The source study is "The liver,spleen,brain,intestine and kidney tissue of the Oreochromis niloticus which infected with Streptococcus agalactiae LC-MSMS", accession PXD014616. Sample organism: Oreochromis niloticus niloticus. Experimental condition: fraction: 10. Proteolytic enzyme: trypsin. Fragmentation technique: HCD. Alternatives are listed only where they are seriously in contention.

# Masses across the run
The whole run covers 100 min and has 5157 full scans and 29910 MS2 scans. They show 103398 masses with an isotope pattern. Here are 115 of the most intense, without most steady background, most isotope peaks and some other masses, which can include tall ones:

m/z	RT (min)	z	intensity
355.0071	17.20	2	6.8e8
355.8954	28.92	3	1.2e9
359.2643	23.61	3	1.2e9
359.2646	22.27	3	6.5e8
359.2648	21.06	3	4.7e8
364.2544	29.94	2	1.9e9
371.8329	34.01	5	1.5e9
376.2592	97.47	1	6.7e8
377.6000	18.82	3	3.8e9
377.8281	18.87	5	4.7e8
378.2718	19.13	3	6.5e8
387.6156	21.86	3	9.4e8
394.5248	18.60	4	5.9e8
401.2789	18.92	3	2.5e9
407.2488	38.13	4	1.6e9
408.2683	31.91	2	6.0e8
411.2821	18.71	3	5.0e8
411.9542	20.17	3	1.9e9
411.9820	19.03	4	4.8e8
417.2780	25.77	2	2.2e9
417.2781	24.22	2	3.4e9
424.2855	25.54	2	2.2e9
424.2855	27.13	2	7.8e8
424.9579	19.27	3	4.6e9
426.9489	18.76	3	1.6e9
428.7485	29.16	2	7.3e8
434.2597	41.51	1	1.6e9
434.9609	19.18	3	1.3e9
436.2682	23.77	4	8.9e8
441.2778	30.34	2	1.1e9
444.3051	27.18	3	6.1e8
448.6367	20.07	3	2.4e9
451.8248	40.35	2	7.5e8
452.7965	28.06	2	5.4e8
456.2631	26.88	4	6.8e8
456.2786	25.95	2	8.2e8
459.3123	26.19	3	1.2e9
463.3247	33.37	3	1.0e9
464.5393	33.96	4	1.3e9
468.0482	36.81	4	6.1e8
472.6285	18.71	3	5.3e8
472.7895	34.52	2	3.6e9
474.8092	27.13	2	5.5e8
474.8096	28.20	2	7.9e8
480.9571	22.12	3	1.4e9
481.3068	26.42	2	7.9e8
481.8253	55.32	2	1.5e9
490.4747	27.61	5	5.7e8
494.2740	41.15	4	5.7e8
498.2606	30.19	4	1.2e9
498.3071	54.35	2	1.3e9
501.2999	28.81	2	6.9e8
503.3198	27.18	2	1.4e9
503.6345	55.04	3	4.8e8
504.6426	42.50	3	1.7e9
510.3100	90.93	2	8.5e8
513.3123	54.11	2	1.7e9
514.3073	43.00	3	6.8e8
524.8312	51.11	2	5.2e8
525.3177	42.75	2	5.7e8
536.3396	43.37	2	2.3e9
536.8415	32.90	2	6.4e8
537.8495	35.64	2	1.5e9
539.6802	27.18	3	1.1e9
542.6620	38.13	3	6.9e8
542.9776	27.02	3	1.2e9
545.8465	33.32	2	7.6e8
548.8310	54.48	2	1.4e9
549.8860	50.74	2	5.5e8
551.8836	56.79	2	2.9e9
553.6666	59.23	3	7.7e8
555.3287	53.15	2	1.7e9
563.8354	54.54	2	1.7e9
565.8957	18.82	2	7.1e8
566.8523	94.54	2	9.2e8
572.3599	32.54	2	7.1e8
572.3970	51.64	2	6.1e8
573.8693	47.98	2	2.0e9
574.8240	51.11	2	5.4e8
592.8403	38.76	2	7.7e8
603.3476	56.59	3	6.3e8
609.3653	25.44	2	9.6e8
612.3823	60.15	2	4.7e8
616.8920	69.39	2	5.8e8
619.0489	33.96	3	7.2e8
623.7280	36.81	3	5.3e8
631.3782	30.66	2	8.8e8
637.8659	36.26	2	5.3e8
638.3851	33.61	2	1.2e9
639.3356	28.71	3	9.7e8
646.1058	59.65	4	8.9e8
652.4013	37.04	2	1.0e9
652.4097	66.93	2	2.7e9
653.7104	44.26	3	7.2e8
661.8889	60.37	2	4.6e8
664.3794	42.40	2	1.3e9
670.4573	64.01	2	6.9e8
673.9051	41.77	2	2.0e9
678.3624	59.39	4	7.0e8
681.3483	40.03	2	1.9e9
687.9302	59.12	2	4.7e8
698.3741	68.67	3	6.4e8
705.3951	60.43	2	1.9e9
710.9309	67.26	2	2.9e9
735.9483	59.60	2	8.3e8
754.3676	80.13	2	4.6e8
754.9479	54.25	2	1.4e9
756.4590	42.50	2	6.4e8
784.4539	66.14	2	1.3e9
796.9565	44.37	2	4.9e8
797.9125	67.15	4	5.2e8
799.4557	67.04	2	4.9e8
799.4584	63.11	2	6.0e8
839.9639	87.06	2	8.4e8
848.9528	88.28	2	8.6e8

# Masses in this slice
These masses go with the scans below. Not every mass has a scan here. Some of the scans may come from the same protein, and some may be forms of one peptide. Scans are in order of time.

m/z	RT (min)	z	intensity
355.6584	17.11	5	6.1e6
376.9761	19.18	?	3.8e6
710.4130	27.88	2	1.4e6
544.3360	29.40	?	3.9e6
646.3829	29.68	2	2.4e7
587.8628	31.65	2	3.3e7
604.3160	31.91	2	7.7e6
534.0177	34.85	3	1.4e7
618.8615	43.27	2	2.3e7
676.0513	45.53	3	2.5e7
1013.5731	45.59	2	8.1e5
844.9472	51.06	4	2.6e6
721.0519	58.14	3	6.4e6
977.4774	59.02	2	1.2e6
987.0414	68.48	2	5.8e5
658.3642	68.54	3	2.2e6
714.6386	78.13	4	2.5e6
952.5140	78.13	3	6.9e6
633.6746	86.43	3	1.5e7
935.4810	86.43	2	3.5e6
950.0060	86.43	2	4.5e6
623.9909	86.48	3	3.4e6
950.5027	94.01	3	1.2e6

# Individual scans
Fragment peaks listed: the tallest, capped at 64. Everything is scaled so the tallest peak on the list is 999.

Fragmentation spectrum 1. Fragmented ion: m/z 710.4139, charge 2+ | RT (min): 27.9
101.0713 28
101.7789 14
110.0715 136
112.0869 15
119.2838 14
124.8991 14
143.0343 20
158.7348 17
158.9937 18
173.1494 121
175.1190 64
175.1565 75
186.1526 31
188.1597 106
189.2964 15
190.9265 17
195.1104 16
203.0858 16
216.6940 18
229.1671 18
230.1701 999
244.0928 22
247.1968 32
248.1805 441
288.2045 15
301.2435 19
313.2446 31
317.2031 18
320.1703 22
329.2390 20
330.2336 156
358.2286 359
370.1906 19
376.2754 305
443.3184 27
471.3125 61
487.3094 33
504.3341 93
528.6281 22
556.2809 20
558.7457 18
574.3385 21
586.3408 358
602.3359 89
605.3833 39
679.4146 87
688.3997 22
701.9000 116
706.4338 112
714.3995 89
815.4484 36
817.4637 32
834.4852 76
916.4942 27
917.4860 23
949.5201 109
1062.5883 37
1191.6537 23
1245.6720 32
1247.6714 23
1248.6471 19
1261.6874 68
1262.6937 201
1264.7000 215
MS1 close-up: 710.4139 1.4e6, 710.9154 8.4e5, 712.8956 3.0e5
Possible sequences:
- [TMT6plex]-QLDQTTQK[TMT6plex] (confident, 99%)
Protein: Tyrosine-protein phosphatase non-receptor type (PTPN6, A0A669EKV6)
Fragment annotation: y1+ 376.2754, y2+ 504.3341, y3+ 605.3833, y4+ 706.4338, y5+ 834.4852, y6+ 949.5201, b1+ 358.2286, b2+ 471.3125, b3+ 586.3408, b4+ 714.3995, b5+ 815.4484, b6+ 916.4942, y2-NH3+ 487.3094, y5-NH3+ 817.4637, a1+ 330.2336, a2+ 443.3184, precursor-NH3++ 701.9000, immonium Q 101.0713, intact tag 230.1701

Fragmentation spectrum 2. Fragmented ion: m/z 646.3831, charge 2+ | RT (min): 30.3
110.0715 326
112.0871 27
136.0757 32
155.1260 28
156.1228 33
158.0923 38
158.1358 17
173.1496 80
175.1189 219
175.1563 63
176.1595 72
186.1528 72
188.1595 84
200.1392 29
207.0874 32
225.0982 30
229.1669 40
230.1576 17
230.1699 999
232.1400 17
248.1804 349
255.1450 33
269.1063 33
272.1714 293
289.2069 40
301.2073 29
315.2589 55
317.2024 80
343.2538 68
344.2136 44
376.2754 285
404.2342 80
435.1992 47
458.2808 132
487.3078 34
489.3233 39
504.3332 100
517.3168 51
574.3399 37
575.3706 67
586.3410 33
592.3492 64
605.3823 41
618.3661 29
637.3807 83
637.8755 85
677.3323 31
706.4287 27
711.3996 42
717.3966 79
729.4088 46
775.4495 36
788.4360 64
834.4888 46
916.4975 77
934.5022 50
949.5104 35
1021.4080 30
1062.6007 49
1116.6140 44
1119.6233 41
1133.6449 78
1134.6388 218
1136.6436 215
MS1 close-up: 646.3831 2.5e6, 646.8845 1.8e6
Relative to scan 1, the neutral mass is about 128.06 Da lighter. Recurring here: scan 1's y1+, y2+, y3+, y4+, y5+ and y6+. Moved by the same mass: that scan's b2+ to 343.2538 (b1+ here), b3+ to 458.2808 (b2+ here), b4+ to 586.3410 (b3+ here), b6+ to 788.4360 (b5+ here).
Possible sequences:
- [TMT6plex]-LDQTTQK[TMT6plex] (confident, 99%)
Protein: Tyrosine-protein phosphatase non-receptor type (PTPN6, A0A669EKV6)
Fragment annotation: y1+ 376.2754, y2+ 504.3332, y3+ 605.3823, y4+ 706.4287, y5+ 834.4888, y6+ 949.5104, b1+ 343.2538, b2+ 458.2808, b3+ 586.3410, b5+ 788.4360, b6+ 916.4975, y2-NH3+ 487.3078, a1+ 315.2589, precursor-H2O++ 637.3807, precursor-NH3++ 637.8755, intact tag 230.1699

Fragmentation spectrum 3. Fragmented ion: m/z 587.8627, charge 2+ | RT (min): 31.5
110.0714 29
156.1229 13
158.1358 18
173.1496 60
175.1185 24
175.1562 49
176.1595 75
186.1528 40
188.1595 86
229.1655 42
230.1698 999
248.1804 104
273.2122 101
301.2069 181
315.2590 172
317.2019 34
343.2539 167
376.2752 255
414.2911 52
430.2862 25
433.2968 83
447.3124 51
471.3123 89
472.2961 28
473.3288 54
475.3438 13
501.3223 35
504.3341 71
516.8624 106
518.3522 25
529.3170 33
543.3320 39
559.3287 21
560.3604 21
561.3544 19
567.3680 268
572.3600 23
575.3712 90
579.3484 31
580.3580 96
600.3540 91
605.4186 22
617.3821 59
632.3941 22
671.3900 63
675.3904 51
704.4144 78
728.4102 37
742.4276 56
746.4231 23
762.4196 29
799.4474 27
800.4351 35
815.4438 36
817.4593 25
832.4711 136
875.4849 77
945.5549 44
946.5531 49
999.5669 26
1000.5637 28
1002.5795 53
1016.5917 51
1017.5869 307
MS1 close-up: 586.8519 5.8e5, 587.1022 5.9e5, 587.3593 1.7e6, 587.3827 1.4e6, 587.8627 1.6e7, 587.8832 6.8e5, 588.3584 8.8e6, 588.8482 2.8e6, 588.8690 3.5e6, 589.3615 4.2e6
Possible sequences:
- [TMT6plex]-LGEAAAGK[TMT6plex] (leaning, 80%)
Protein: AFG1 like ATPase b (afg1lb, I3K6H0), if the peptide is right
Fragment annotation: y1+ 376.2752, y2+ 433.2968, y3+ 504.3341, y4+ 575.3712, y7+ 832.4711, b1+ 343.2539, b3+ 529.3170, b4+ 600.3540, b5+ 671.3900, b6+ 742.4276, b7+ 799.4474, y7-NH3+ 815.4438, a1+ 315.2590, a3+ 501.3223, a4+ 572.3600, precursor-NH3++ 579.3484, intact tag 230.1698

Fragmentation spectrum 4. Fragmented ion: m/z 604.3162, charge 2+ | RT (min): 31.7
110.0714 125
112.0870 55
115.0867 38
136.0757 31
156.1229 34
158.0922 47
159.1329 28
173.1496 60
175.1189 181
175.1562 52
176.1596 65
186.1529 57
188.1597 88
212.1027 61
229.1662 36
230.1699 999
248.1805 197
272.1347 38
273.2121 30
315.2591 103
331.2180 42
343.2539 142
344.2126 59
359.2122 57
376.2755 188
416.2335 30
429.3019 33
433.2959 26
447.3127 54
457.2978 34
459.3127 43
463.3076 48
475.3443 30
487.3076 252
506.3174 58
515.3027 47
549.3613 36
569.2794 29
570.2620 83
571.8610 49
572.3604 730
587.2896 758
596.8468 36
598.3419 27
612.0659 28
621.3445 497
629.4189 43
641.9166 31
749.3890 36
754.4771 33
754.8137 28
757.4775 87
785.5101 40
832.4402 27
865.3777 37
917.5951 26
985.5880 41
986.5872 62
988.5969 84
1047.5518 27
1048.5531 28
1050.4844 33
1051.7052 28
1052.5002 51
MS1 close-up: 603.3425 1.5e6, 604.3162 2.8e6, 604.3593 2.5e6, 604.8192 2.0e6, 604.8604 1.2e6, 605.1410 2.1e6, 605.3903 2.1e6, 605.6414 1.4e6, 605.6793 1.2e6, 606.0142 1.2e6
Possible sequences:
- [TMT6plex]-IYDPNSNR (fairly confident, 95%)
Protein: alpha-glucosidase (LOC100694894, A0A669BDD2)
Fragment annotation: y1+ 175.1189, y5+ 587.2896, y7+ 865.3777, b1+ 343.2539, b2+ 506.3174, b3+ 621.3445, b5+ 832.4402, y1-NH3+ 158.0922, y2-NH3+ 272.1347, y5-H2O+ 569.2794, y5-NH3+ 570.2620, a1+ 315.2591, immonium R-NH3 112.0870, immonium Y 136.0757, intact tag 230.1699

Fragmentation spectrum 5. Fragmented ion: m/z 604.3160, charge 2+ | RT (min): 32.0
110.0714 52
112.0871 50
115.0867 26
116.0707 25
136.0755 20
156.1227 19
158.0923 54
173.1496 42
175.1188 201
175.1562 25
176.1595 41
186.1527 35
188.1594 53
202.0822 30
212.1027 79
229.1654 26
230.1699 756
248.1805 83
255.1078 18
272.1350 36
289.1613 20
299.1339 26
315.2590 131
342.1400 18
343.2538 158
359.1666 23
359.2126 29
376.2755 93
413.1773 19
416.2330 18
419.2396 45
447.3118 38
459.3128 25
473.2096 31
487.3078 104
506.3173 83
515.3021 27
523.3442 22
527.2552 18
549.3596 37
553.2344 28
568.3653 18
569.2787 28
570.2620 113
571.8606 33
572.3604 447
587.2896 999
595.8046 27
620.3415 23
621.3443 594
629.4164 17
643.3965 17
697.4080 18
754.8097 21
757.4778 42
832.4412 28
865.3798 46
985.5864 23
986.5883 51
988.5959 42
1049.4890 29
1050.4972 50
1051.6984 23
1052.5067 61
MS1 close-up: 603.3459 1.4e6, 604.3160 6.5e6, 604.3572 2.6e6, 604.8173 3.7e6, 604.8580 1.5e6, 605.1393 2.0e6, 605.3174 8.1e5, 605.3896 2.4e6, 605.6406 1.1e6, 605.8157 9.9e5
The same precursor as scan 4 and at about the same time. The peaks in common include scan 4's b1+, b2+, b3+, b5+, y1+, y5+ and y7+.
Possible sequences:
- [TMT6plex]-IYDPNSNR (confident, 99%)
Protein: alpha-glucosidase (LOC100694894, A0A669BDD2)
Fragment annotation: y1+ 175.1188, y2+ 289.1613, y5+ 587.2896, y7+ 865.3798, b1+ 343.2538, b2+ 506.3173, b3+ 621.3443, b5+ 832.4412, y1-NH3+ 158.0923, y2-NH3+ 272.1350, y3-NH3+ 359.1666, y4-NH3+ 473.2096, y5-H2O+ 569.2787, y5-NH3+ 570.2620, a1+ 315.2590, precursor-NH3++ 595.8046, internal-NS 202.0822, internal-PN 212.1027, internal-PNS 299.1339, internal-PNSN 413.1773, immonium R-NH3 112.0871, immonium Y 136.0755, intact tag 230.1699

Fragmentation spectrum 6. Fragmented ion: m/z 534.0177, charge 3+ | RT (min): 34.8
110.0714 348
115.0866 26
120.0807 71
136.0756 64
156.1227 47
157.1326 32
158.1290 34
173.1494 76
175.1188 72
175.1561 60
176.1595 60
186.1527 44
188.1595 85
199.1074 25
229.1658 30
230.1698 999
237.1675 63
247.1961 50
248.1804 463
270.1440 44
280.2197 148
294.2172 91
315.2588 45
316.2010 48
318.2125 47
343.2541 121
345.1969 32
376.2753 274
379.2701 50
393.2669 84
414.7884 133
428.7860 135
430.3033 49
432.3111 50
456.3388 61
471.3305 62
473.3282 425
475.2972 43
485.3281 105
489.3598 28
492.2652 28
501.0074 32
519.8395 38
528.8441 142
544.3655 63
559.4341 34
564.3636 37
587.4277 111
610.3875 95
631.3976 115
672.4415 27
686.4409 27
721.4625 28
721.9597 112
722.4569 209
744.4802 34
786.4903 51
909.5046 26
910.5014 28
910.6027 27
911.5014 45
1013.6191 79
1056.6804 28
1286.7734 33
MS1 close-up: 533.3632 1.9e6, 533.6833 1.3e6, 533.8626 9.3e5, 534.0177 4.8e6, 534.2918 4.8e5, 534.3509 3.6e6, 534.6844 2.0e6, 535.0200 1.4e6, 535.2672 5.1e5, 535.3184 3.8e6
Possible sequences:
- [TMT6plex]-K[TMT6plex]PTALSAPK[TMT6plex] (confident, 99%)
Protein: MOB kinase activator 3A (MOB3A, I3JUY7)
Fragment annotation: y1+ 376.2753, y2+ 473.3282, y2++ 237.1675, y3+ 544.3655, y4+ 631.3976, y4++ 316.2010, y5+ 744.4802, y8+ 1013.6191, b1+ 587.4277, b1++ 294.2172, b3++ 393.2669, b4++ 428.7860, b5++ 485.3281, b6+ 1056.6804, b6++ 528.8441, b7++ 564.3636, b6-H2O++ 519.8395, a1+ 559.4341, internal-PTA 270.1440, intact tag 230.1698

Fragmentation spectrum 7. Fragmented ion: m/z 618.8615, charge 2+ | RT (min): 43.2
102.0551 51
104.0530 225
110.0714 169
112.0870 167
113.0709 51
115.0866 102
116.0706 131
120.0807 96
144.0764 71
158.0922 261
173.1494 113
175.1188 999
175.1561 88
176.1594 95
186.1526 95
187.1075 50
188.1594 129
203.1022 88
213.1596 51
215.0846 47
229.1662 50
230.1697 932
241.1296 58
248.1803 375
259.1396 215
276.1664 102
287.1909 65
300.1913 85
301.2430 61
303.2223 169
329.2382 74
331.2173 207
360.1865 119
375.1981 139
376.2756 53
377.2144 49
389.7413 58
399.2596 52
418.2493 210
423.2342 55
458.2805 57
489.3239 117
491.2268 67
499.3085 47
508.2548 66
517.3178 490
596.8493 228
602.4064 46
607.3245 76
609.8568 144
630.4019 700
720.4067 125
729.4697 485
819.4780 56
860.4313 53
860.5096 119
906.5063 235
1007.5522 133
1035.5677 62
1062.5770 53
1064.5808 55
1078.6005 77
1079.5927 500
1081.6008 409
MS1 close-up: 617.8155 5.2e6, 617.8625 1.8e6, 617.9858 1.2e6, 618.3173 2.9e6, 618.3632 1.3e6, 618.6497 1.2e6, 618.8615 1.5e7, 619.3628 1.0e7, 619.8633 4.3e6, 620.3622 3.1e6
Possible sequences:
- [TMT6plex]-TSVIVMTTR (confident, 99%)
Protein: Tyrosine-protein phosphatase non-receptor type (PTPN6, A0A669EKV6)
Fragment annotation: y1+ 175.1188, y2+ 276.1664, y3+ 377.2144, y4+ 508.2548, y5+ 607.3245, y6+ 720.4067, y7+ 819.4780, y8+ 906.5063, b1+ 331.2173, b2+ 418.2493, b3+ 517.3178, b4+ 630.4019, b5+ 729.4697, b6+ 860.5096, y1-NH3+ 158.0922, y2-NH3+ 259.1396, y3-NH3+ 360.1865, y4-NH3+ 491.2268, b3-H2O+ 499.3085, a1+ 303.2223, a3+ 489.3239, a4+ 602.4064, precursor-H2O++ 609.8568, internal-SV 187.1075, internal-TT 203.1022, internal-VI 213.1596, internal-SVI 300.1913, internal-SVIV 399.2596, immonium M 104.0530, immonium R-NH3 112.0870, intact tag 230.1697

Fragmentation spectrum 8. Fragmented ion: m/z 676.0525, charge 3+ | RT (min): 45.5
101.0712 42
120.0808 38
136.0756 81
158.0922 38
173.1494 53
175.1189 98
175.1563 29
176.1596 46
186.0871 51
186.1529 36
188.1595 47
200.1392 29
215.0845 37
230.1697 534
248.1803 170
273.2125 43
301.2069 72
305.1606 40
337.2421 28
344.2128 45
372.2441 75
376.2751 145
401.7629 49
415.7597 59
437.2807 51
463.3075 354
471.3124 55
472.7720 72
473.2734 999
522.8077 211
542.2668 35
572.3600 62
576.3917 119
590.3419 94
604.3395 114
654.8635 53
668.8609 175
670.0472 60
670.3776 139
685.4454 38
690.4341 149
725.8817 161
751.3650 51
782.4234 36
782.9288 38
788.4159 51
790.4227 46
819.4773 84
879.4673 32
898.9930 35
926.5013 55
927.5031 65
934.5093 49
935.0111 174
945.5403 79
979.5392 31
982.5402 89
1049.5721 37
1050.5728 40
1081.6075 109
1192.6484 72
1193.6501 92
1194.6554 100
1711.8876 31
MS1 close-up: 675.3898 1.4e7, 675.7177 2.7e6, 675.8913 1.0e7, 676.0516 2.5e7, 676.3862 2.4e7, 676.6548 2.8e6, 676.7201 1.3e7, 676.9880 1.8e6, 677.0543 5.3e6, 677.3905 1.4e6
Possible sequences:
- [TMT6plex]-NK[TMT6plex]EDVYENLSK[TMT6plex] (confident, 99%)
Protein: Tyrosine-protein phosphatase non-receptor type (PTPN6, A0A669EKV6)
Fragment annotation: y1+ 376.2751, y2+ 463.3075, y3+ 576.3917, y4+ 690.4341, y5+ 819.4773, y6+ 982.5402, y7+ 1081.6075, b1+ 344.2128, b3++ 415.7597, b4+ 945.5403, b4++ 473.2734, b5++ 522.8077, b6++ 604.3395, b7++ 668.8609, b8++ 725.8817, b9++ 782.4234, precursor-H2O+++ 670.0472, precursor-NH3+++ 670.3776, immonium Y 136.0756, intact tag 230.1697, b9++ M+1 782.9288

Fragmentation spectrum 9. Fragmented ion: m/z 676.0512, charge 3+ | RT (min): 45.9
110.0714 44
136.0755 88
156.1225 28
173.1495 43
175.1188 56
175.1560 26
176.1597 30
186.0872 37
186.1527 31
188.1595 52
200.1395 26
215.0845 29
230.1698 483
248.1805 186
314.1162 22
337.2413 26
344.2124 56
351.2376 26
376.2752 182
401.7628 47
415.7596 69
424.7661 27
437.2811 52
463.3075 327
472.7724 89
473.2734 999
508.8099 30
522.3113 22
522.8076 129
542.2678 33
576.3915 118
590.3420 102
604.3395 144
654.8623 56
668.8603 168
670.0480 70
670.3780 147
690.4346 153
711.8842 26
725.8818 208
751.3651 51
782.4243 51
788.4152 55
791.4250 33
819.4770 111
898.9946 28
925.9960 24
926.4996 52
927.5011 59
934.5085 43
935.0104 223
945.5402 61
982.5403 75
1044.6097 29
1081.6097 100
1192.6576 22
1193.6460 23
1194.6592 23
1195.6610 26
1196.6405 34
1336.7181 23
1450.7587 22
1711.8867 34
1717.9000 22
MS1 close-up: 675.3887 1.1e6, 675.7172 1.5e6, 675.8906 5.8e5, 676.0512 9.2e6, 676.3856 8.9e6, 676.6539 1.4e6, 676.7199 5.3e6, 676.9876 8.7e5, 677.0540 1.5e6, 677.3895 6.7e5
The same precursor as scan 8 and at about the same time. The peaks in common include that scan's b9++, y1+, y2+, y3+, y4+, y5+, y6+ and y7+.
Possible sequences:
- [TMT6plex]-NK[TMT6plex]EDVYENLSK[TMT6plex] (confident, 99%)
Protein: Tyrosine-protein phosphatase non-receptor type (PTPN6, A0A669EKV6)
Fragment annotation: y1+ 376.2752, y2+ 463.3075, y3+ 576.3915, y4+ 690.4346, y5+ 819.4770, y6+ 982.5403, y7+ 1081.6097, y8+ 1196.6405, b1+ 344.2124, b2++ 351.2376, b3++ 415.7596, b4+ 945.5402, b4++ 473.2734, b5+ 1044.6097, b5++ 522.8076, b6++ 604.3395, b7+ 1336.7181, b7++ 668.8603, b8+ 1450.7587, b8++ 725.8818, b9++ 782.4243, precursor-H2O+++ 670.0480, precursor-NH3+++ 670.3780, immonium Y 136.0755, intact tag 230.1698

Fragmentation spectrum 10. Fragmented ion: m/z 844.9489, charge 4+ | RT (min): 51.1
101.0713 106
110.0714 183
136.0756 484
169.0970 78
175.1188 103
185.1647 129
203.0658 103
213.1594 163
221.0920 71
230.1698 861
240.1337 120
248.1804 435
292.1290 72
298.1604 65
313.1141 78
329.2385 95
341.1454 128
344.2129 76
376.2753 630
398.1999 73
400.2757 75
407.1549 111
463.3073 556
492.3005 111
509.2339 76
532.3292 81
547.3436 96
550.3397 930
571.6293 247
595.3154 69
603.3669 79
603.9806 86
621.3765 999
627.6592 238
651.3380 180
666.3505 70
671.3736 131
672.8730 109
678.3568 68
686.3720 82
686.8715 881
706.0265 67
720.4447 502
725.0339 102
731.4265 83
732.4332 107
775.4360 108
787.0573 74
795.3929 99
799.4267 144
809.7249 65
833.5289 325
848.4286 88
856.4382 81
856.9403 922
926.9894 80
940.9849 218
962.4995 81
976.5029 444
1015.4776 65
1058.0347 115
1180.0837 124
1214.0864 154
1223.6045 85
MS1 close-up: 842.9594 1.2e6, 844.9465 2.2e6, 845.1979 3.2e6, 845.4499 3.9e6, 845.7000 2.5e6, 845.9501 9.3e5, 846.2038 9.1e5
Possible sequences:
- [TMT6plex]-NHNAEGYK[TMT6plex]PQDPAAYGADSVLVASSK[TMT6plex] (confident, 99%)
Protein: alpha-glucosidase (LOC100694894, A0A669BDD2)
Fragment annotation: y1+ 376.2753, y2+ 463.3073, y3+ 550.3397, y4+ 621.3765, y5+ 720.4447, y6+ 833.5289, b1+ 344.2129, b3+ 595.3154, b3++ 298.1604, b4+ 666.3505, b5+ 795.3929, b5++ 398.1999, b7+ 1015.4776, b8++ 686.8715, b10++ 799.4267, b11++ 856.9403, b11+++ 571.6293, b12+++ 603.9806, b13++ 940.9849, b13+++ 627.6592, b14++ 976.5029, b14+++ 651.3380, b15++ 1058.0347, y3-H2O+ 532.3292, y4-H2O+ 603.3669, b8-NH3++ 678.3568, b11-NH3++ 848.4286, b19-H2O++ 1214.0864, internal-PA 169.0970, internal-VL-CO 185.1647, internal-DS 203.0658, internal-VL 213.1594, internal-GY 221.0920, internal-PAA 240.1337, internal-AYG 292.1290, internal-PQD 341.1454, internal-YGAD 407.1549, internal-PQDPA 509.2339, immonium Q 101.0713, immonium H 110.0714, immonium Y 136.0756, intact tag 230.1698

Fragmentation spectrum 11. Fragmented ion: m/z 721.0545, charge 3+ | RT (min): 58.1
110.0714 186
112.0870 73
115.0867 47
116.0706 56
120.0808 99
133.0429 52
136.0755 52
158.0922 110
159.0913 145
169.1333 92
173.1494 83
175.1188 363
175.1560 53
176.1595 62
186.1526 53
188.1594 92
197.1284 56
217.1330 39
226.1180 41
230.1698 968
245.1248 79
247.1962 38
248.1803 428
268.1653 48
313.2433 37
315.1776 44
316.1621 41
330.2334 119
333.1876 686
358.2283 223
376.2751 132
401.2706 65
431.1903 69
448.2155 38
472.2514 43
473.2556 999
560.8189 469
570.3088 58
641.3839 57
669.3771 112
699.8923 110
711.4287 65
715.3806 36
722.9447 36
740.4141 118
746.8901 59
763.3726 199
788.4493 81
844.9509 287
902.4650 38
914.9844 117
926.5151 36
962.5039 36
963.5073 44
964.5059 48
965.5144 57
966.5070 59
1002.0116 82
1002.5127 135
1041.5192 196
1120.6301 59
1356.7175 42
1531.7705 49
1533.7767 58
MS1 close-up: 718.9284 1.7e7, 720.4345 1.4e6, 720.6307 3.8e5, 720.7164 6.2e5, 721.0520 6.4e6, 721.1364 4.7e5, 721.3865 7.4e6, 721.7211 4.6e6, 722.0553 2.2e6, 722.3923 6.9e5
Possible sequences:
- [TMT6plex]-QDPVAWDK[TMT6plex]PFADASR (confident, 99%)
Protein: alpha-glucosidase (LOC100694894, A0A669BDD2)
Fragment annotation: y1+ 175.1188, y3+ 333.1876, y4+ 448.2155, y7+ 763.3726, y8+ 1120.6301, y8++ 560.8189, y11++ 746.8901, y13++ 844.9509, y14++ 902.4650, b1+ 358.2283, b2+ 473.2556, b3+ 570.3088, b4+ 669.3771, b5+ 740.4141, b7+ 1041.5192, b8++ 699.8923, b12++ 914.9844, y1-NH3+ 158.0922, y2-NH3+ 245.1248, y3-H2O+ 315.1776, y3-NH3+ 316.1621, y4-NH3+ 431.1903, a1+ 330.2334, a4+ 641.3839, precursor-NH3+++ 715.3806, internal-PV-CO 169.1333, internal-PV 197.1284, internal-PVA 268.1653, immonium R-NH3 112.0870, immonium F 120.0808, immonium W 159.0913, intact tag 230.1698

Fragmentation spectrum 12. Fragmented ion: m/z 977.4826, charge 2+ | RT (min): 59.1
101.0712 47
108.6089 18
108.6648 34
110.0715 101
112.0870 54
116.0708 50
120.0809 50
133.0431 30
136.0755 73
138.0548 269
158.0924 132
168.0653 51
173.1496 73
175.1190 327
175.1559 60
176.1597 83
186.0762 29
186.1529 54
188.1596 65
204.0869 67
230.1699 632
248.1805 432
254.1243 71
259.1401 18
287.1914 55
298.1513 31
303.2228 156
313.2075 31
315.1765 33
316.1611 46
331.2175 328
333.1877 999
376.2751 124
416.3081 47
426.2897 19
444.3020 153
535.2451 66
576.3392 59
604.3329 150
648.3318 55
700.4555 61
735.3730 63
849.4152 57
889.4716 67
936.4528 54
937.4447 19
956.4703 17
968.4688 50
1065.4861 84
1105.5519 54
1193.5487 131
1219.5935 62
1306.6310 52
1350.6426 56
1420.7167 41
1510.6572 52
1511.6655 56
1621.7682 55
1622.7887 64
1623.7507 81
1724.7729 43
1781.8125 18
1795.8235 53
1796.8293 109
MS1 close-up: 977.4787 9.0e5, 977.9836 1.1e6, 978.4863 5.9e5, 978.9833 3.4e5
Possible sequences:
- [TMT6plex]-TLC[Carbamidomethyl]MNSEQILSDGTR (confident, 99%)
Protein: alpha-glucosidase (LOC100694894, A0A669BDD2)
Fragment annotation: y1+ 175.1190, y3+ 333.1877, y5+ 535.2451, y6+ 648.3318, y8+ 889.4716, y10+ 1105.5519, y11+ 1219.5935, y12+ 1350.6426, y13+ 1510.6572, y14+ 1623.7507, b1+ 331.2175, b2+ 444.3020, b3+ 604.3329, b4+ 735.3730, b5+ 849.4152, b6+ 936.4528, b7+ 1065.4861, b8+ 1193.5487, b9+ 1306.6310, b12+ 1621.7682, y1-NH3+ 158.0924, y2-NH3+ 259.1401, y3-H2O+ 315.1765, y3-NH3+ 316.1611, b2-H2O+ 426.2897, a1+ 303.2228, a2+ 416.3081, a3+ 576.3392, precursor-H2O++ 968.4688, immonium Q 101.0712, immonium R-NH3 112.0870, immonium C(cam) 133.0431, intact tag 230.1699, y13+ M+1 1511.6655

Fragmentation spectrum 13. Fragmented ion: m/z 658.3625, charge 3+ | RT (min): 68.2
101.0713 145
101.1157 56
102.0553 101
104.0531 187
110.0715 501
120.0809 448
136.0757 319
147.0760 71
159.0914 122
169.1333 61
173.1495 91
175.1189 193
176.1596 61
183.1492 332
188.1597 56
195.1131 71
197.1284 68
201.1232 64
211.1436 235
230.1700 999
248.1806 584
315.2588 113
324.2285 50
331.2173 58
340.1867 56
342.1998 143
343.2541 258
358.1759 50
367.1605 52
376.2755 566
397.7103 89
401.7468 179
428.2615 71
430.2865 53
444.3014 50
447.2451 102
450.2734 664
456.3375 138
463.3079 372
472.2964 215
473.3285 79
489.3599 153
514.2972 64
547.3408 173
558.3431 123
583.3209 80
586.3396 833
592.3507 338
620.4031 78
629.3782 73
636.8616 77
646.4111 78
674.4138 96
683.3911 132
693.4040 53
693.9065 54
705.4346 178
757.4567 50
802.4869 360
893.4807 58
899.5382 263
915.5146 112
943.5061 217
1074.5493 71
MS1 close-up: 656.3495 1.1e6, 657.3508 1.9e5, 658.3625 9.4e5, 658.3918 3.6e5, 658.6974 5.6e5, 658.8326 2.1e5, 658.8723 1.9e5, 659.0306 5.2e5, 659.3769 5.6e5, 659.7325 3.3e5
Possible sequences:
- [TMT6plex]-LENPPYMPPLESK[TMT6plex] (confident, 99%)
Protein: alpha-glucosidase (LOC100694894, A0A669BDD2)
Fragment annotation: y1+ 376.2755, y2+ 463.3079, y3+ 592.3507, y4+ 705.4346, y5+ 802.4869, y5++ 401.7468, y6+ 899.5382, y6++ 450.2734, b1+ 343.2541, b2+ 472.2964, b3+ 586.3396, b4+ 683.3911, b6+ 943.5061, b7+ 1074.5493, a1+ 315.2588, a2+ 444.3014, a3+ 558.3431, a6+ 915.5146, internal-PL-CO 183.1492, internal-PP 195.1131, internal-PL 211.1436, internal-PLE 340.1867, internal-PPY 358.1759, immonium E 102.0553, immonium M 104.0531, immonium Y 136.0757, intact tag 230.1700

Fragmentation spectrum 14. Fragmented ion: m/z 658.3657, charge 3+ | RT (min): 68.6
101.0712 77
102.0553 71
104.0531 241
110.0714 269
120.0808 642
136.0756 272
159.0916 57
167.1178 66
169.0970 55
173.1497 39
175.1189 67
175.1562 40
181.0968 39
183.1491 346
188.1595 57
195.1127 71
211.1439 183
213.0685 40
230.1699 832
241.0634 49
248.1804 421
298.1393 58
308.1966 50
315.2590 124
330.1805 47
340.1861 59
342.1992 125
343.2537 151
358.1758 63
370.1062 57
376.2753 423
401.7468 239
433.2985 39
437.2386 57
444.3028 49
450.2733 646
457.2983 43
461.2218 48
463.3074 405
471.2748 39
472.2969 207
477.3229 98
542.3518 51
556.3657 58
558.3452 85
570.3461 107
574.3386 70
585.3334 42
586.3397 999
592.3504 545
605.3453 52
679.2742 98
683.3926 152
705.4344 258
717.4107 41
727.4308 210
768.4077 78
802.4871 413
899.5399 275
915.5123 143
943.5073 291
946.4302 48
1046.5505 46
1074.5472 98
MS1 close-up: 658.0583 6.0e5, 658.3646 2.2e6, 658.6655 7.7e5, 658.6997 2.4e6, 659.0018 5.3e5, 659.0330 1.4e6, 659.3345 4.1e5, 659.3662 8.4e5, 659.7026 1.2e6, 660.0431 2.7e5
Same precursor as scan 13 and at about the same time. The peaks in common include that scan's y1+, y2+, y3+, y4+, y5+, y5++, y6+ and y6++.
Possible sequences:
- [TMT6plex]-LENPPYMPPLESK[TMT6plex] (confident, 99%)
Protein: alpha-glucosidase (LOC100694894, A0A669BDD2)
Fragment annotation: y1+ 376.2753, y2+ 463.3074, y3+ 592.3504, y4+ 705.4344, y5+ 802.4871, y5++ 401.7468, y6+ 899.5399, y6++ 450.2733, b1+ 343.2537, b2+ 472.2969, b3+ 586.3397, b4+ 683.3926, b6+ 943.5073, b7+ 1074.5472, y3-H2O+ 574.3386, a1+ 315.2590, a2+ 444.3028, a3+ 558.3452, a6+ 915.5123, a7+ 1046.5505, internal-PP-CO 167.1178, internal-PL-CO 183.1491, internal-PP 195.1127, internal-PL 211.1439, internal-PPL 308.1966, internal-PLE 340.1861, internal-PPY 358.1758, internal-PPLE 437.2386, immonium E 102.0553, immonium M 104.0531, immonium Y 136.0756, intact tag 230.1699
Likely also present: [TMT6plex]-C[Carbamidomethyl]EC[Carbamidomethyl]PIGFIYNDK[TMT6plex] (3+, m/z 658.67): y3+ 605.3453, b3+ 679.2742, y4+ 768.4077, b6+ 946.4302

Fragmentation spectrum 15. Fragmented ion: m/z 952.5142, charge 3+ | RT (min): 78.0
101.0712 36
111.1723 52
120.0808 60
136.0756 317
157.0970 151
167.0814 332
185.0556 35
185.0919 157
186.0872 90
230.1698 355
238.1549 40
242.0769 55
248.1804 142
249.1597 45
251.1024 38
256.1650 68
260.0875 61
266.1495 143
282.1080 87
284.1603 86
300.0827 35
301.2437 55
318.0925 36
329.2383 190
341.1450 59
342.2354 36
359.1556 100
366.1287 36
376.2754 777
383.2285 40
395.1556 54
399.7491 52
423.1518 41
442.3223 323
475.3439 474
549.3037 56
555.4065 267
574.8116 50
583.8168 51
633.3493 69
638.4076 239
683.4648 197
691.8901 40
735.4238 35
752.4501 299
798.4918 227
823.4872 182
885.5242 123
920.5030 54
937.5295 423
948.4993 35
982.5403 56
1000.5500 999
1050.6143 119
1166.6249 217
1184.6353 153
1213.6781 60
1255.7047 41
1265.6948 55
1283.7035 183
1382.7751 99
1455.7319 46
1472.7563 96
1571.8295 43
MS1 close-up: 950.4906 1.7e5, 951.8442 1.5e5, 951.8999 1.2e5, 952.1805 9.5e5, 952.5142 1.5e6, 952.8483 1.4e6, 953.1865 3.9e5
Possible sequences:
- [TMT6plex]-VILQDSDPSVVGSDYINANYVK[TMT6plex] with an M+1 precursor (confident, 99%)
Protein: Tyrosine-protein phosphatase non-receptor type (PTPN6, A0A669EKV6)
Fragment annotation: y1+ 376.2754, y2+ 475.3439, y3+ 638.4076, y4+ 752.4501, y5+ 823.4872, y6+ 937.5295, y7+ 1050.6143, y8+ 1213.6781, y11+ 1472.7563, y12+ 1571.8295, b1+ 329.2383, b2+ 442.3223, b3+ 555.4065, b4+ 683.4648, b5+ 798.4918, b6+ 885.5242, b7+ 1000.5500, b9+ 1184.6353, b10+ 1283.7035, b11+ 1382.7751, y4-NH3+ 735.4238, y6-NH3+ 920.5030, y11-NH3+ 1455.7319, b7-H2O+ 982.5403, b9-H2O+ 1166.6249, b10-H2O+ 1265.6948, a1+ 301.2437, a10+ 1255.7047, internal-VG 157.0970, internal-PS-H2O 167.0814, internal-PS 185.0919, internal-NA 186.0872, internal-GSD-H2O 242.0769, internal-VVG 256.1650, internal-GSD 260.0875, internal-PSV-H2O 266.1495, internal-PSV 284.1603, internal-DSD-H2O 300.0827, internal-DSD 318.0925, internal-VGSD 359.1556, internal-SDY 366.1287, internal-PSVV 383.2285, internal-GSDY 423.1518, immonium Q 101.0712, immonium Y 136.0756, intact tag 230.1698

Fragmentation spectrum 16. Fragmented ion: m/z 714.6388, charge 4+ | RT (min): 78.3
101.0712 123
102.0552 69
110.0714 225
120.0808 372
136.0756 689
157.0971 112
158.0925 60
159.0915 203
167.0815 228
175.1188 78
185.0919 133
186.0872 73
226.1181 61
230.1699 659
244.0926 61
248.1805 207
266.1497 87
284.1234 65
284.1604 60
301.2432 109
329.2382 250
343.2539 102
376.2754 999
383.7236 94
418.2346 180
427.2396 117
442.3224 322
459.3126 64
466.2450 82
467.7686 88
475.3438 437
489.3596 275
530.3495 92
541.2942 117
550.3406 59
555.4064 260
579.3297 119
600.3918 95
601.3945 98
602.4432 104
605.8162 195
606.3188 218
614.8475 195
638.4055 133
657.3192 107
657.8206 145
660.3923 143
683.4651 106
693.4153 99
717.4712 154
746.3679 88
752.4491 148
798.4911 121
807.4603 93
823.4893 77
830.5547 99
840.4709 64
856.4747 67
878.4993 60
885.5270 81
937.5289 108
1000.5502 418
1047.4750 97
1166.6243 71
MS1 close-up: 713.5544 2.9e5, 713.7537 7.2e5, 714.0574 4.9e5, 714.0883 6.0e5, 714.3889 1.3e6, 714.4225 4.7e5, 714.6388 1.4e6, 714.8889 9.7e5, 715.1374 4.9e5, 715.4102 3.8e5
Possible sequences:
- [TMT6plex]-VILQDSDPSVVGSDYINANYVK[TMT6plex] with an M+1 precursor (confident, 99%)
Protein: Tyrosine-protein phosphatase non-receptor type (PTPN6, A0A669EKV6)
Fragment annotation: y1+ 376.2754, y2+ 475.3438, y3+ 638.4055, y4+ 752.4491, y5+ 823.4893, y6+ 937.5289, b1+ 329.2382, b2+ 442.3224, b3+ 555.4064, b4+ 683.4651, b5+ 798.4911, b6+ 885.5270, b7+ 1000.5502, b9-H2O+ 1166.6243, a1+ 301.2432, internal-VG 157.0971, internal-NA-CO 158.0925, internal-PS-H2O 167.0815, internal-PS 185.0919, internal-NA 186.0872, internal-QD 244.0926, internal-PSV-H2O 266.1497, internal-PSV 284.1604, immonium Q 101.0712, immonium Y 136.0756, intact tag 230.1699

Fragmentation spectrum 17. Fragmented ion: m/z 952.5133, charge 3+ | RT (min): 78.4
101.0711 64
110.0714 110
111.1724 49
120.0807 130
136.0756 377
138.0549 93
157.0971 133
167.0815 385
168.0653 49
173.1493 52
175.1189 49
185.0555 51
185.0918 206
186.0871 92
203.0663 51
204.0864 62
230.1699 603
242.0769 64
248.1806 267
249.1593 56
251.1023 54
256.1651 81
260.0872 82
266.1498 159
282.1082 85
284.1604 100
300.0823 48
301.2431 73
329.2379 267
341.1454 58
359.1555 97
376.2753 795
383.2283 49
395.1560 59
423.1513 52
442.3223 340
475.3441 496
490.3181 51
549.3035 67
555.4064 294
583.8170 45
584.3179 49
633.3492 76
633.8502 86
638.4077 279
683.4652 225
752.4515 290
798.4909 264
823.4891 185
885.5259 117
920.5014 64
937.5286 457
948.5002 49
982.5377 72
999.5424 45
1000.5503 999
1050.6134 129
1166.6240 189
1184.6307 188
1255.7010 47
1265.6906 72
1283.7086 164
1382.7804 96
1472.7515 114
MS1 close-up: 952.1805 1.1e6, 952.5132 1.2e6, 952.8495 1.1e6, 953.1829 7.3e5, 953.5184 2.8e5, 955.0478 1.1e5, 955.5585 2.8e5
Possible sequences:
- [TMT6plex]-VILQDSDPSVVGSDYINANYVK[TMT6plex] with an M+1 precursor (confident, 99%)
Protein: Tyrosine-protein phosphatase non-receptor type (PTPN6, A0A669EKV6)
Fragment annotation: y1+ 376.2753, y2+ 475.3441, y3+ 638.4077, y4+ 752.4515, y5+ 823.4891, y6+ 937.5286, y7+ 1050.6134, y11+ 1472.7515, b1+ 329.2379, b2+ 442.3223, b3+ 555.4064, b4+ 683.4652, b5+ 798.4909, b6+ 885.5259, b7+ 1000.5503, b9+ 1184.6307, b10+ 1283.7086, b11+ 1382.7804, y6-NH3+ 920.5014, b7-H2O+ 982.5377, b9-H2O+ 1166.6240, b10-H2O+ 1265.6906, a1+ 301.2431, a10+ 1255.7010, internal-VG 157.0971, internal-PS-H2O 167.0815, internal-DS-H2O 185.0555, internal-PS 185.0918, internal-NA 186.0871, internal-DS 203.0663, internal-GSD-H2O 242.0769, internal-VVG 256.1651, internal-GSD 260.0872, internal-PSV-H2O 266.1498, internal-PSV 284.1604, internal-VGSD 359.1555, internal-PSVV 383.2283, internal-GSDY 423.1513, immonium Q 101.0711, immonium Y 136.0756, intact tag 230.1699

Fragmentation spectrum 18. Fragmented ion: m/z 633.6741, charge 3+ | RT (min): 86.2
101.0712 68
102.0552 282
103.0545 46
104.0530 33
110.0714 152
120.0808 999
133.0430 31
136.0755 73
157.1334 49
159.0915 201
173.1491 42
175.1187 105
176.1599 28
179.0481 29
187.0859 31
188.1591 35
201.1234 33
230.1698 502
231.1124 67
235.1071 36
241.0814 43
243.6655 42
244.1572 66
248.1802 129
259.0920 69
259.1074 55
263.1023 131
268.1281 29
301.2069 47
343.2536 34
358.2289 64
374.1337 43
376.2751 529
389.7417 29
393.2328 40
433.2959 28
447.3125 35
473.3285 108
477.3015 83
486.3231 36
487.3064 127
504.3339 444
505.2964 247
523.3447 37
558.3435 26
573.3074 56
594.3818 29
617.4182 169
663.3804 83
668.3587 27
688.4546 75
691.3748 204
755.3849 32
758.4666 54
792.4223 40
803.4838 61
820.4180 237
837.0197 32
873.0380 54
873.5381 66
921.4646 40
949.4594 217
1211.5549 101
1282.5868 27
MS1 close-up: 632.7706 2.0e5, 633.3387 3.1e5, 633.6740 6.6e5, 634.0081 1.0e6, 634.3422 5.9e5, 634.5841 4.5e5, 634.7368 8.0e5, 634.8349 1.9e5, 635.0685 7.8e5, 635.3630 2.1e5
Possible sequences:
- [TMT6plex]-AGFWEEFDALQK[TMT6plex] (confident, 99%)
Protein: Tyrosine-protein phosphatase non-receptor type (PTPN6, A0A669EKV6)
Fragment annotation: y1+ 376.2751, y2+ 504.3339, y3+ 617.4182, y4+ 688.4546, y5+ 803.4838, b1+ 301.2069, b2+ 358.2289, b3+ 505.2964, b4+ 691.3748, b5+ 820.4180, b6+ 949.4594, b8+ 1211.5549, b9+ 1282.5868, y2-H2O+ 486.3231, y2-NH3+ 487.3064, y2-NH3++ 244.1572, a3+ 477.3015, a4+ 663.3804, a5+ 792.4223, a6+ 921.4646, internal-FD-CO 235.1071, internal-EE-H2O 241.0814, internal-EE 259.0920, internal-FD 263.1023, immonium Q 101.0712, immonium E 102.0552, immonium F 120.0808, immonium W 159.0915, intact tag 230.1698

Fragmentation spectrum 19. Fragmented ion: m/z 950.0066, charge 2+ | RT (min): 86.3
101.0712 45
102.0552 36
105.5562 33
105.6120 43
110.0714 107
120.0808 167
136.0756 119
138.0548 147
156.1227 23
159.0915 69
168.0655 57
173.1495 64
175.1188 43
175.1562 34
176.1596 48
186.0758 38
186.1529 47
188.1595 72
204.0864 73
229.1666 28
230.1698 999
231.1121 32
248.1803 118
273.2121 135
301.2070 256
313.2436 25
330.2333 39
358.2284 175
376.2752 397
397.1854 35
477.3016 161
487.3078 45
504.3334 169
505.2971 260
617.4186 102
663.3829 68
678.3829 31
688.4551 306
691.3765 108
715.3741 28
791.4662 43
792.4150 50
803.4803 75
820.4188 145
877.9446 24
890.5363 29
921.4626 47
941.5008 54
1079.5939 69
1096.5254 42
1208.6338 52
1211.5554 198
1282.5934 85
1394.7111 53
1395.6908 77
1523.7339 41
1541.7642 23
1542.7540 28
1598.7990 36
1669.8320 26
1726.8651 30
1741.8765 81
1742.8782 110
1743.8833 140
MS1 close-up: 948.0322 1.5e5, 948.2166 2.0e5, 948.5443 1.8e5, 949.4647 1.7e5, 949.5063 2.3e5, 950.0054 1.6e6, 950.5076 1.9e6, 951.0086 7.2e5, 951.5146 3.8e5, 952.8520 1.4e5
Same neutral mass as scan 18, in a different charge state and at about the same time. The peaks in common include that scan's b5+, b8+, b9+, y1+, y2+, y3+, y4+ and y5+.
Possible sequences:
- [TMT6plex]-AGFWEEFDALQK[TMT6plex] (confident, 99%)
Protein: Tyrosine-protein phosphatase non-receptor type (PTPN6, A0A669EKV6)
Fragment annotation: y1+ 376.2752, y2+ 504.3334, y3+ 617.4186, y4+ 688.4551, y5+ 803.4803, y7+ 1079.5939, y8+ 1208.6338, y9+ 1394.7111, y11+ 1598.7990, b1+ 301.2070, b2+ 358.2284, b3+ 505.2971, b4+ 691.3765, b5+ 820.4188, b7+ 1096.5254, b8+ 1211.5554, b9+ 1282.5934, b11+ 1523.7339, y2-NH3+ 487.3078, a1+ 273.2121, a2+ 330.2333, a3+ 477.3016, a4+ 663.3829, precursor-NH3++ 941.5008, immonium Q 101.0712, immonium E 102.0552, immonium F 120.0808, immonium W 159.0915, intact tag 230.1698

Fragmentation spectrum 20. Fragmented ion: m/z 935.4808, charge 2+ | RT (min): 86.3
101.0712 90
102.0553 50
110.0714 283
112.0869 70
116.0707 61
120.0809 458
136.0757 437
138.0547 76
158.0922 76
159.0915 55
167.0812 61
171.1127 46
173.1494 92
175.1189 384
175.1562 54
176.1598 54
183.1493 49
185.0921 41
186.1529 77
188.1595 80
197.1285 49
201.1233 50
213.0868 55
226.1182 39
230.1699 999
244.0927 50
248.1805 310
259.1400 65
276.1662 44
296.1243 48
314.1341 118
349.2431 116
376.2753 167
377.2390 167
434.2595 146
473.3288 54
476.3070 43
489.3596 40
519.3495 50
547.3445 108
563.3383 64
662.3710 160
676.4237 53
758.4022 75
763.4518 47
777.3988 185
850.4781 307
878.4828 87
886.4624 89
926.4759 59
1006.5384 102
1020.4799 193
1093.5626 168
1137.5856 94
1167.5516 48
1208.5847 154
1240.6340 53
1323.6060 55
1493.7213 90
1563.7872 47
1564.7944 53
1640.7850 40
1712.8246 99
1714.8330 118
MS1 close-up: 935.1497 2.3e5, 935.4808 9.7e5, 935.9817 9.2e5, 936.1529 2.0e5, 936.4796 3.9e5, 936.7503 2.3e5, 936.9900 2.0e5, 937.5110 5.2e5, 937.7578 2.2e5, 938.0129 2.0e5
Possible sequences:
- [TMT6plex]-FGIDDQDFLNSLTR (confident, 99%)
Protein: Phosphatidylinositol 5-phosphate 4-kinase type-2 alpha (PIP4K2A, A0A669BHW8)
Fragment annotation: y1+ 175.1189, y2+ 276.1662, y7+ 850.4781, y9+ 1093.5626, y10+ 1208.5847, y11+ 1323.6060, y13+ 1493.7213, b1+ 377.2390, b2+ 434.2595, b3+ 547.3445, b4+ 662.3710, b5+ 777.3988, b7+ 1020.4799, b8+ 1167.5516, y1-NH3+ 158.0922, y2-NH3+ 259.1400, a1+ 349.2431, a3+ 519.3495, precursor-H2O++ 926.4759, immonium Q 101.0712, immonium R-NH3 112.0869, immonium F 120.0809, intact tag 230.1699
Likely also present: [TMT6plex]-FVSISDQYAPTDIGTESQIFISR (3+, m/z 935.15): b2+ 476.3070, b3+ 563.3383, b4+ 676.4237, b5+ 763.4518, b6+ 878.4828, b7+ 1006.5384, y10+ 1137.5856, b9+ 1240.6340

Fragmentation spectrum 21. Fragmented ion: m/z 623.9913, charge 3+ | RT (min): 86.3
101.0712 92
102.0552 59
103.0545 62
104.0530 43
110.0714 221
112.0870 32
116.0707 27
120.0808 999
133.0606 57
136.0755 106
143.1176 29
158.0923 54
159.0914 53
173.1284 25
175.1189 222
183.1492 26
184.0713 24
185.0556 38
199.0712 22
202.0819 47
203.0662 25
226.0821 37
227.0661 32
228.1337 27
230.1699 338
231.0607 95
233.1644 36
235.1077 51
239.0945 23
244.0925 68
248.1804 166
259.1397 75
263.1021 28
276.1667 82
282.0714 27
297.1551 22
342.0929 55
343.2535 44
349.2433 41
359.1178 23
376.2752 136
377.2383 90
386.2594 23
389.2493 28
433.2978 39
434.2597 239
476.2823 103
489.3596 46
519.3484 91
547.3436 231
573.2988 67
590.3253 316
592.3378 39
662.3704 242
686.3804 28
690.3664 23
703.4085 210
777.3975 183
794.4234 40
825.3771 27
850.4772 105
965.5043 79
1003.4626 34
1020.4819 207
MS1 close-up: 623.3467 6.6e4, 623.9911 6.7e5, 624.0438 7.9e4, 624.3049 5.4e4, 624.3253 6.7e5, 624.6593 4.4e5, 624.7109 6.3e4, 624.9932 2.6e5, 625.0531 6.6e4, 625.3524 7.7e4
Same neutral mass as scan 20, in a different charge state and at about the same time. Recurring here: scan 20's b2+, b3+, b4+, b5+, b7+, y1+, y2+ and y7+.
Possible sequences:
- [TMT6plex]-FGIDDQDFLNSLTR (confident, 99%)
Protein: Phosphatidylinositol 5-phosphate 4-kinase type-2 alpha (PIP4K2A, A0A669BHW8)
Fragment annotation: y1+ 175.1189, y2+ 276.1667, y3+ 389.2493, y4+ 476.2823, y5+ 590.3253, y6+ 703.4085, y7+ 850.4772, y8+ 965.5043, b1+ 377.2383, b2+ 434.2597, b3+ 547.3436, b4+ 662.3704, b5+ 777.3975, b7+ 1020.4819, y1-NH3+ 158.0923, y2-NH3+ 259.1397, y5-NH3+ 573.2988, y6-NH3+ 686.3804, b7-NH3+ 1003.4626, a1+ 349.2433, a3+ 519.3484, internal-NS-H2O 184.0713, internal-NS 202.0819, internal-DD-CO 203.0662, internal-LN 228.1337, internal-DD 231.0607, internal-DF-CO 235.1077, internal-DQ 244.0925, internal-DF 263.1021, internal-DDQ 359.1178, immonium Q 101.0712, immonium R-NH3 112.0870, immonium F 120.0808, intact tag 230.1699

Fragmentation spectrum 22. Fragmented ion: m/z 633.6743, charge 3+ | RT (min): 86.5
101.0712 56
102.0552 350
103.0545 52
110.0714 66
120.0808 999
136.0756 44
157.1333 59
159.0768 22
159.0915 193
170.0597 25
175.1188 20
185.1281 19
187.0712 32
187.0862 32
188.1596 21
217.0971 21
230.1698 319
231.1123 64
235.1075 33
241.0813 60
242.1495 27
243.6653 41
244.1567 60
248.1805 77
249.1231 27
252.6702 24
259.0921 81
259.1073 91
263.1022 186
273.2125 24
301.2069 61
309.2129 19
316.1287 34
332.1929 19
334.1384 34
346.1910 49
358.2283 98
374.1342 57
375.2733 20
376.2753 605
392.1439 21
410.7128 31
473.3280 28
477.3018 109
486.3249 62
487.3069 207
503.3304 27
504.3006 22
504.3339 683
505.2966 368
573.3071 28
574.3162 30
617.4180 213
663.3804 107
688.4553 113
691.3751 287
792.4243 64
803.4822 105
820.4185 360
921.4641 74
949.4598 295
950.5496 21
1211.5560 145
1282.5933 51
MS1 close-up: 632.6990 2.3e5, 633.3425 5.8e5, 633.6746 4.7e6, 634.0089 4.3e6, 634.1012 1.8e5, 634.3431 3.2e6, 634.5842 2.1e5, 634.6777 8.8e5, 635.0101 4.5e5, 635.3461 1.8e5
Same precursor as scan 18 and at about the same time. Recurring here: scan 18's b6+, b8+, b9+, y1+, y2+, y3+, y4+ and y5+.
Possible sequences:
- [TMT6plex]-AGFWEEFDALQK[TMT6plex] (confident, 99%)
Protein: Tyrosine-protein phosphatase non-receptor type (PTPN6, A0A669EKV6)
Fragment annotation: y1+ 376.2753, y2+ 504.3339, y2++ 252.6702, y3+ 617.4180, y3++ 309.2129, y4+ 688.4553, y5+ 803.4822, y6+ 950.5496, b1+ 301.2069, b2+ 358.2283, b3+ 505.2966, b4+ 691.3751, b5+ 820.4185, b6+ 949.4598, b8+ 1211.5560, b9+ 1282.5933, y2-H2O+ 486.3249, y2-NH3+ 487.3069, y2-NH3++ 244.1567, a1+ 273.2125, a3+ 477.3018, a4+ 663.3804, a5+ 792.4243, a6+ 921.4641, internal-AL-CO 157.1333, internal-DA-CO 159.0768, internal-AL 185.1281, internal-DA 187.0712, internal-FD-CO 235.1075, internal-EE-H2O 241.0813, internal-LQ 242.1495, internal-EE 259.0921, internal-FD 263.1022, internal-WE 316.1287, internal-FDA 334.1384, internal-EFD-H2O 374.1342, internal-EFD 392.1439, immonium Q 101.0712, immonium E 102.0552, immonium F 120.0808, immonium W 159.0915, intact tag 230.1698

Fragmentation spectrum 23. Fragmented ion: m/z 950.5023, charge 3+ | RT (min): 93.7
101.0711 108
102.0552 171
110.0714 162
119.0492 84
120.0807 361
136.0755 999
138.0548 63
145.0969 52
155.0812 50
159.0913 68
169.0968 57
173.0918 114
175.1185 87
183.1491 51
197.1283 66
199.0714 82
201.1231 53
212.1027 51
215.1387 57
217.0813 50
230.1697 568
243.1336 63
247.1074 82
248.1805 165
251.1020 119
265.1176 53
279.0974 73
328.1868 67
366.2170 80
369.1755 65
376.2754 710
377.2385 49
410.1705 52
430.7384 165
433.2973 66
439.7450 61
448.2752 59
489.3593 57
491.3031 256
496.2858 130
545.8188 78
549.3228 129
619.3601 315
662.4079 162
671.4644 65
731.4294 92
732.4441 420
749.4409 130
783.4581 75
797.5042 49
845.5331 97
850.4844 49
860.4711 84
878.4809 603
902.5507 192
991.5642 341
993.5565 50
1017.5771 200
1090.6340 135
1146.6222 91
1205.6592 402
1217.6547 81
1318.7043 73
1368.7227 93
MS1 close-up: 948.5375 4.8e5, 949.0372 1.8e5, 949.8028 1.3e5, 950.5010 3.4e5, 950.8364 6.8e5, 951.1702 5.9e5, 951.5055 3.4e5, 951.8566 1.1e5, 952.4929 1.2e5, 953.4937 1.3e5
Possible sequences:
- [TMT6plex]-FATLSELVDYYTAEN[Deamidated]GILQDK[TMT6plex] (confident, 99%)
Protein: Tyrosine-protein phosphatase non-receptor type (PTPN6, A0A669EKV6)
Fragment annotation: y1+ 376.2754, y2+ 491.3031, y3+ 619.3601, y4+ 732.4441, y5+ 845.5331, y6+ 902.5507, y7+ 1017.5771, y8+ 1146.6222, y9+ 1217.6547, y10+ 1318.7043, b1+ 377.2385, b2+ 448.2752, b3+ 549.3228, b4+ 662.4079, b5+ 749.4409, b6+ 878.4809, b7+ 991.5642, b8+ 1090.6340, b9+ 1205.6592, b10+ 1368.7227, b5-H2O+ 731.4294, b6-H2O+ 860.4711, a6+ 850.4844, internal-AT-CO 145.0969, internal-AT-H2O 155.0812, internal-AT 173.0918, internal-TL-H2O 197.1283, internal-SE-H2O 199.0714, internal-LS 201.1231, internal-TL 215.1387, internal-SE 217.0813, internal-EL 243.1336, internal-YT-H2O 247.1074, internal-DY-CO 251.1020, internal-YT 265.1176, internal-DY 279.0974, internal-LVD 328.1868, immonium Q 101.0711, immonium E 102.0552, immonium F 120.0807, immonium Y 136.0755, intact tag 230.1697

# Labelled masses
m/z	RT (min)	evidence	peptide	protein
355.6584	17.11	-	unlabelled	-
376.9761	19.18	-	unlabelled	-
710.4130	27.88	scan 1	[TMT6plex]-QLDQTTQK[TMT6plex]	PTPN6
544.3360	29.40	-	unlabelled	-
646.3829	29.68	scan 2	[TMT6plex]-LDQTTQK[TMT6plex]	PTPN6
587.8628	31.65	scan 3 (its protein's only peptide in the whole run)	[TMT6plex]-LGEAAAGK[TMT6plex] (uncertain)	afg1lb, if the peptide is right (rests on one peptide)
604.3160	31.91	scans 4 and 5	[TMT6plex]-IYDPNSNR	alpha-glucosidase (A0A669BDD2)
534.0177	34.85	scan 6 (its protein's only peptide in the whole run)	[TMT6plex]-K[TMT6plex]PTALSAPK[TMT6plex]	MOB3A (rests on one peptide)
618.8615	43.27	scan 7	[TMT6plex]-TSVIVMTTR	PTPN6
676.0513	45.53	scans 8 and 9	[TMT6plex]-NK[TMT6plex]EDVYENLSK[TMT6plex]	PTPN6
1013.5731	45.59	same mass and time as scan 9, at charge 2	[TMT6plex]-NK[TMT6plex]EDVYENLSK[TMT6plex]	PTPN6
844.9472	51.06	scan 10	[TMT6plex]-NHNAEGYK[TMT6plex]PQDPAAYGADSVLVASSK[TMT6plex]	alpha-glucosidase (A0A669BDD2)
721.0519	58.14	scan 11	[TMT6plex]-QDPVAWDK[TMT6plex]PFADASR	alpha-glucosidase (A0A669BDD2)
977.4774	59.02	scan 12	[TMT6plex]-TLC[Carbamidomethyl]MNSEQILSDGTR	alpha-glucosidase (A0A669BDD2)
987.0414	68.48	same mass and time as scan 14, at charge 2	[TMT6plex]-LENPPYMPPLESK[TMT6plex]	alpha-glucosidase (A0A669BDD2)
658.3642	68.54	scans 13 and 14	[TMT6plex]-LENPPYMPPLESK[TMT6plex]	alpha-glucosidase (A0A669BDD2)
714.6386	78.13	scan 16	[TMT6plex]-VILQDSDPSVVGSDYINANYVK[TMT6plex] with an M+1 precursor	PTPN6
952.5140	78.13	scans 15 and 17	[TMT6plex]-VILQDSDPSVVGSDYINANYVK[TMT6plex] with an M+1 precursor	PTPN6
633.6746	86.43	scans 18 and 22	[TMT6plex]-AGFWEEFDALQK[TMT6plex]	PTPN6
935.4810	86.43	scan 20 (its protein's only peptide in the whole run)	[TMT6plex]-FGIDDQDFLNSLTR	PIP4K2A (rests on one peptide)
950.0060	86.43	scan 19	[TMT6plex]-AGFWEEFDALQK[TMT6plex]	PTPN6
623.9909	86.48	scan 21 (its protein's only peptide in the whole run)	[TMT6plex]-FGIDDQDFLNSLTR	PIP4K2A (rests on one peptide)
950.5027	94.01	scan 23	[TMT6plex]-FATLSELVDYYTAEN[Deamidated]GILQDK[TMT6plex]	PTPN6

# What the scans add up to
- Scans 1, 2, 7, 8, 9, 15, 16, 17, 18, 19, 22 and 23: 7 peptides of Tyrosine-protein phosphatase non-receptor type (PTPN6, A0A669EKV6). These scans cover residues 77-97, 235-242, 253-264, 298-319, 354-362 and 560-570 of its 590 residues.
- Scans 4, 5, 10, 11, 12, 13 and 14: 5 peptides of alpha-glucosidase (LOC100694894, A0A669BDD2). These scans cover residues 127-134, 603-628, 1347-1359, 1367-1381 and 1502-1516 of its 1670 residues.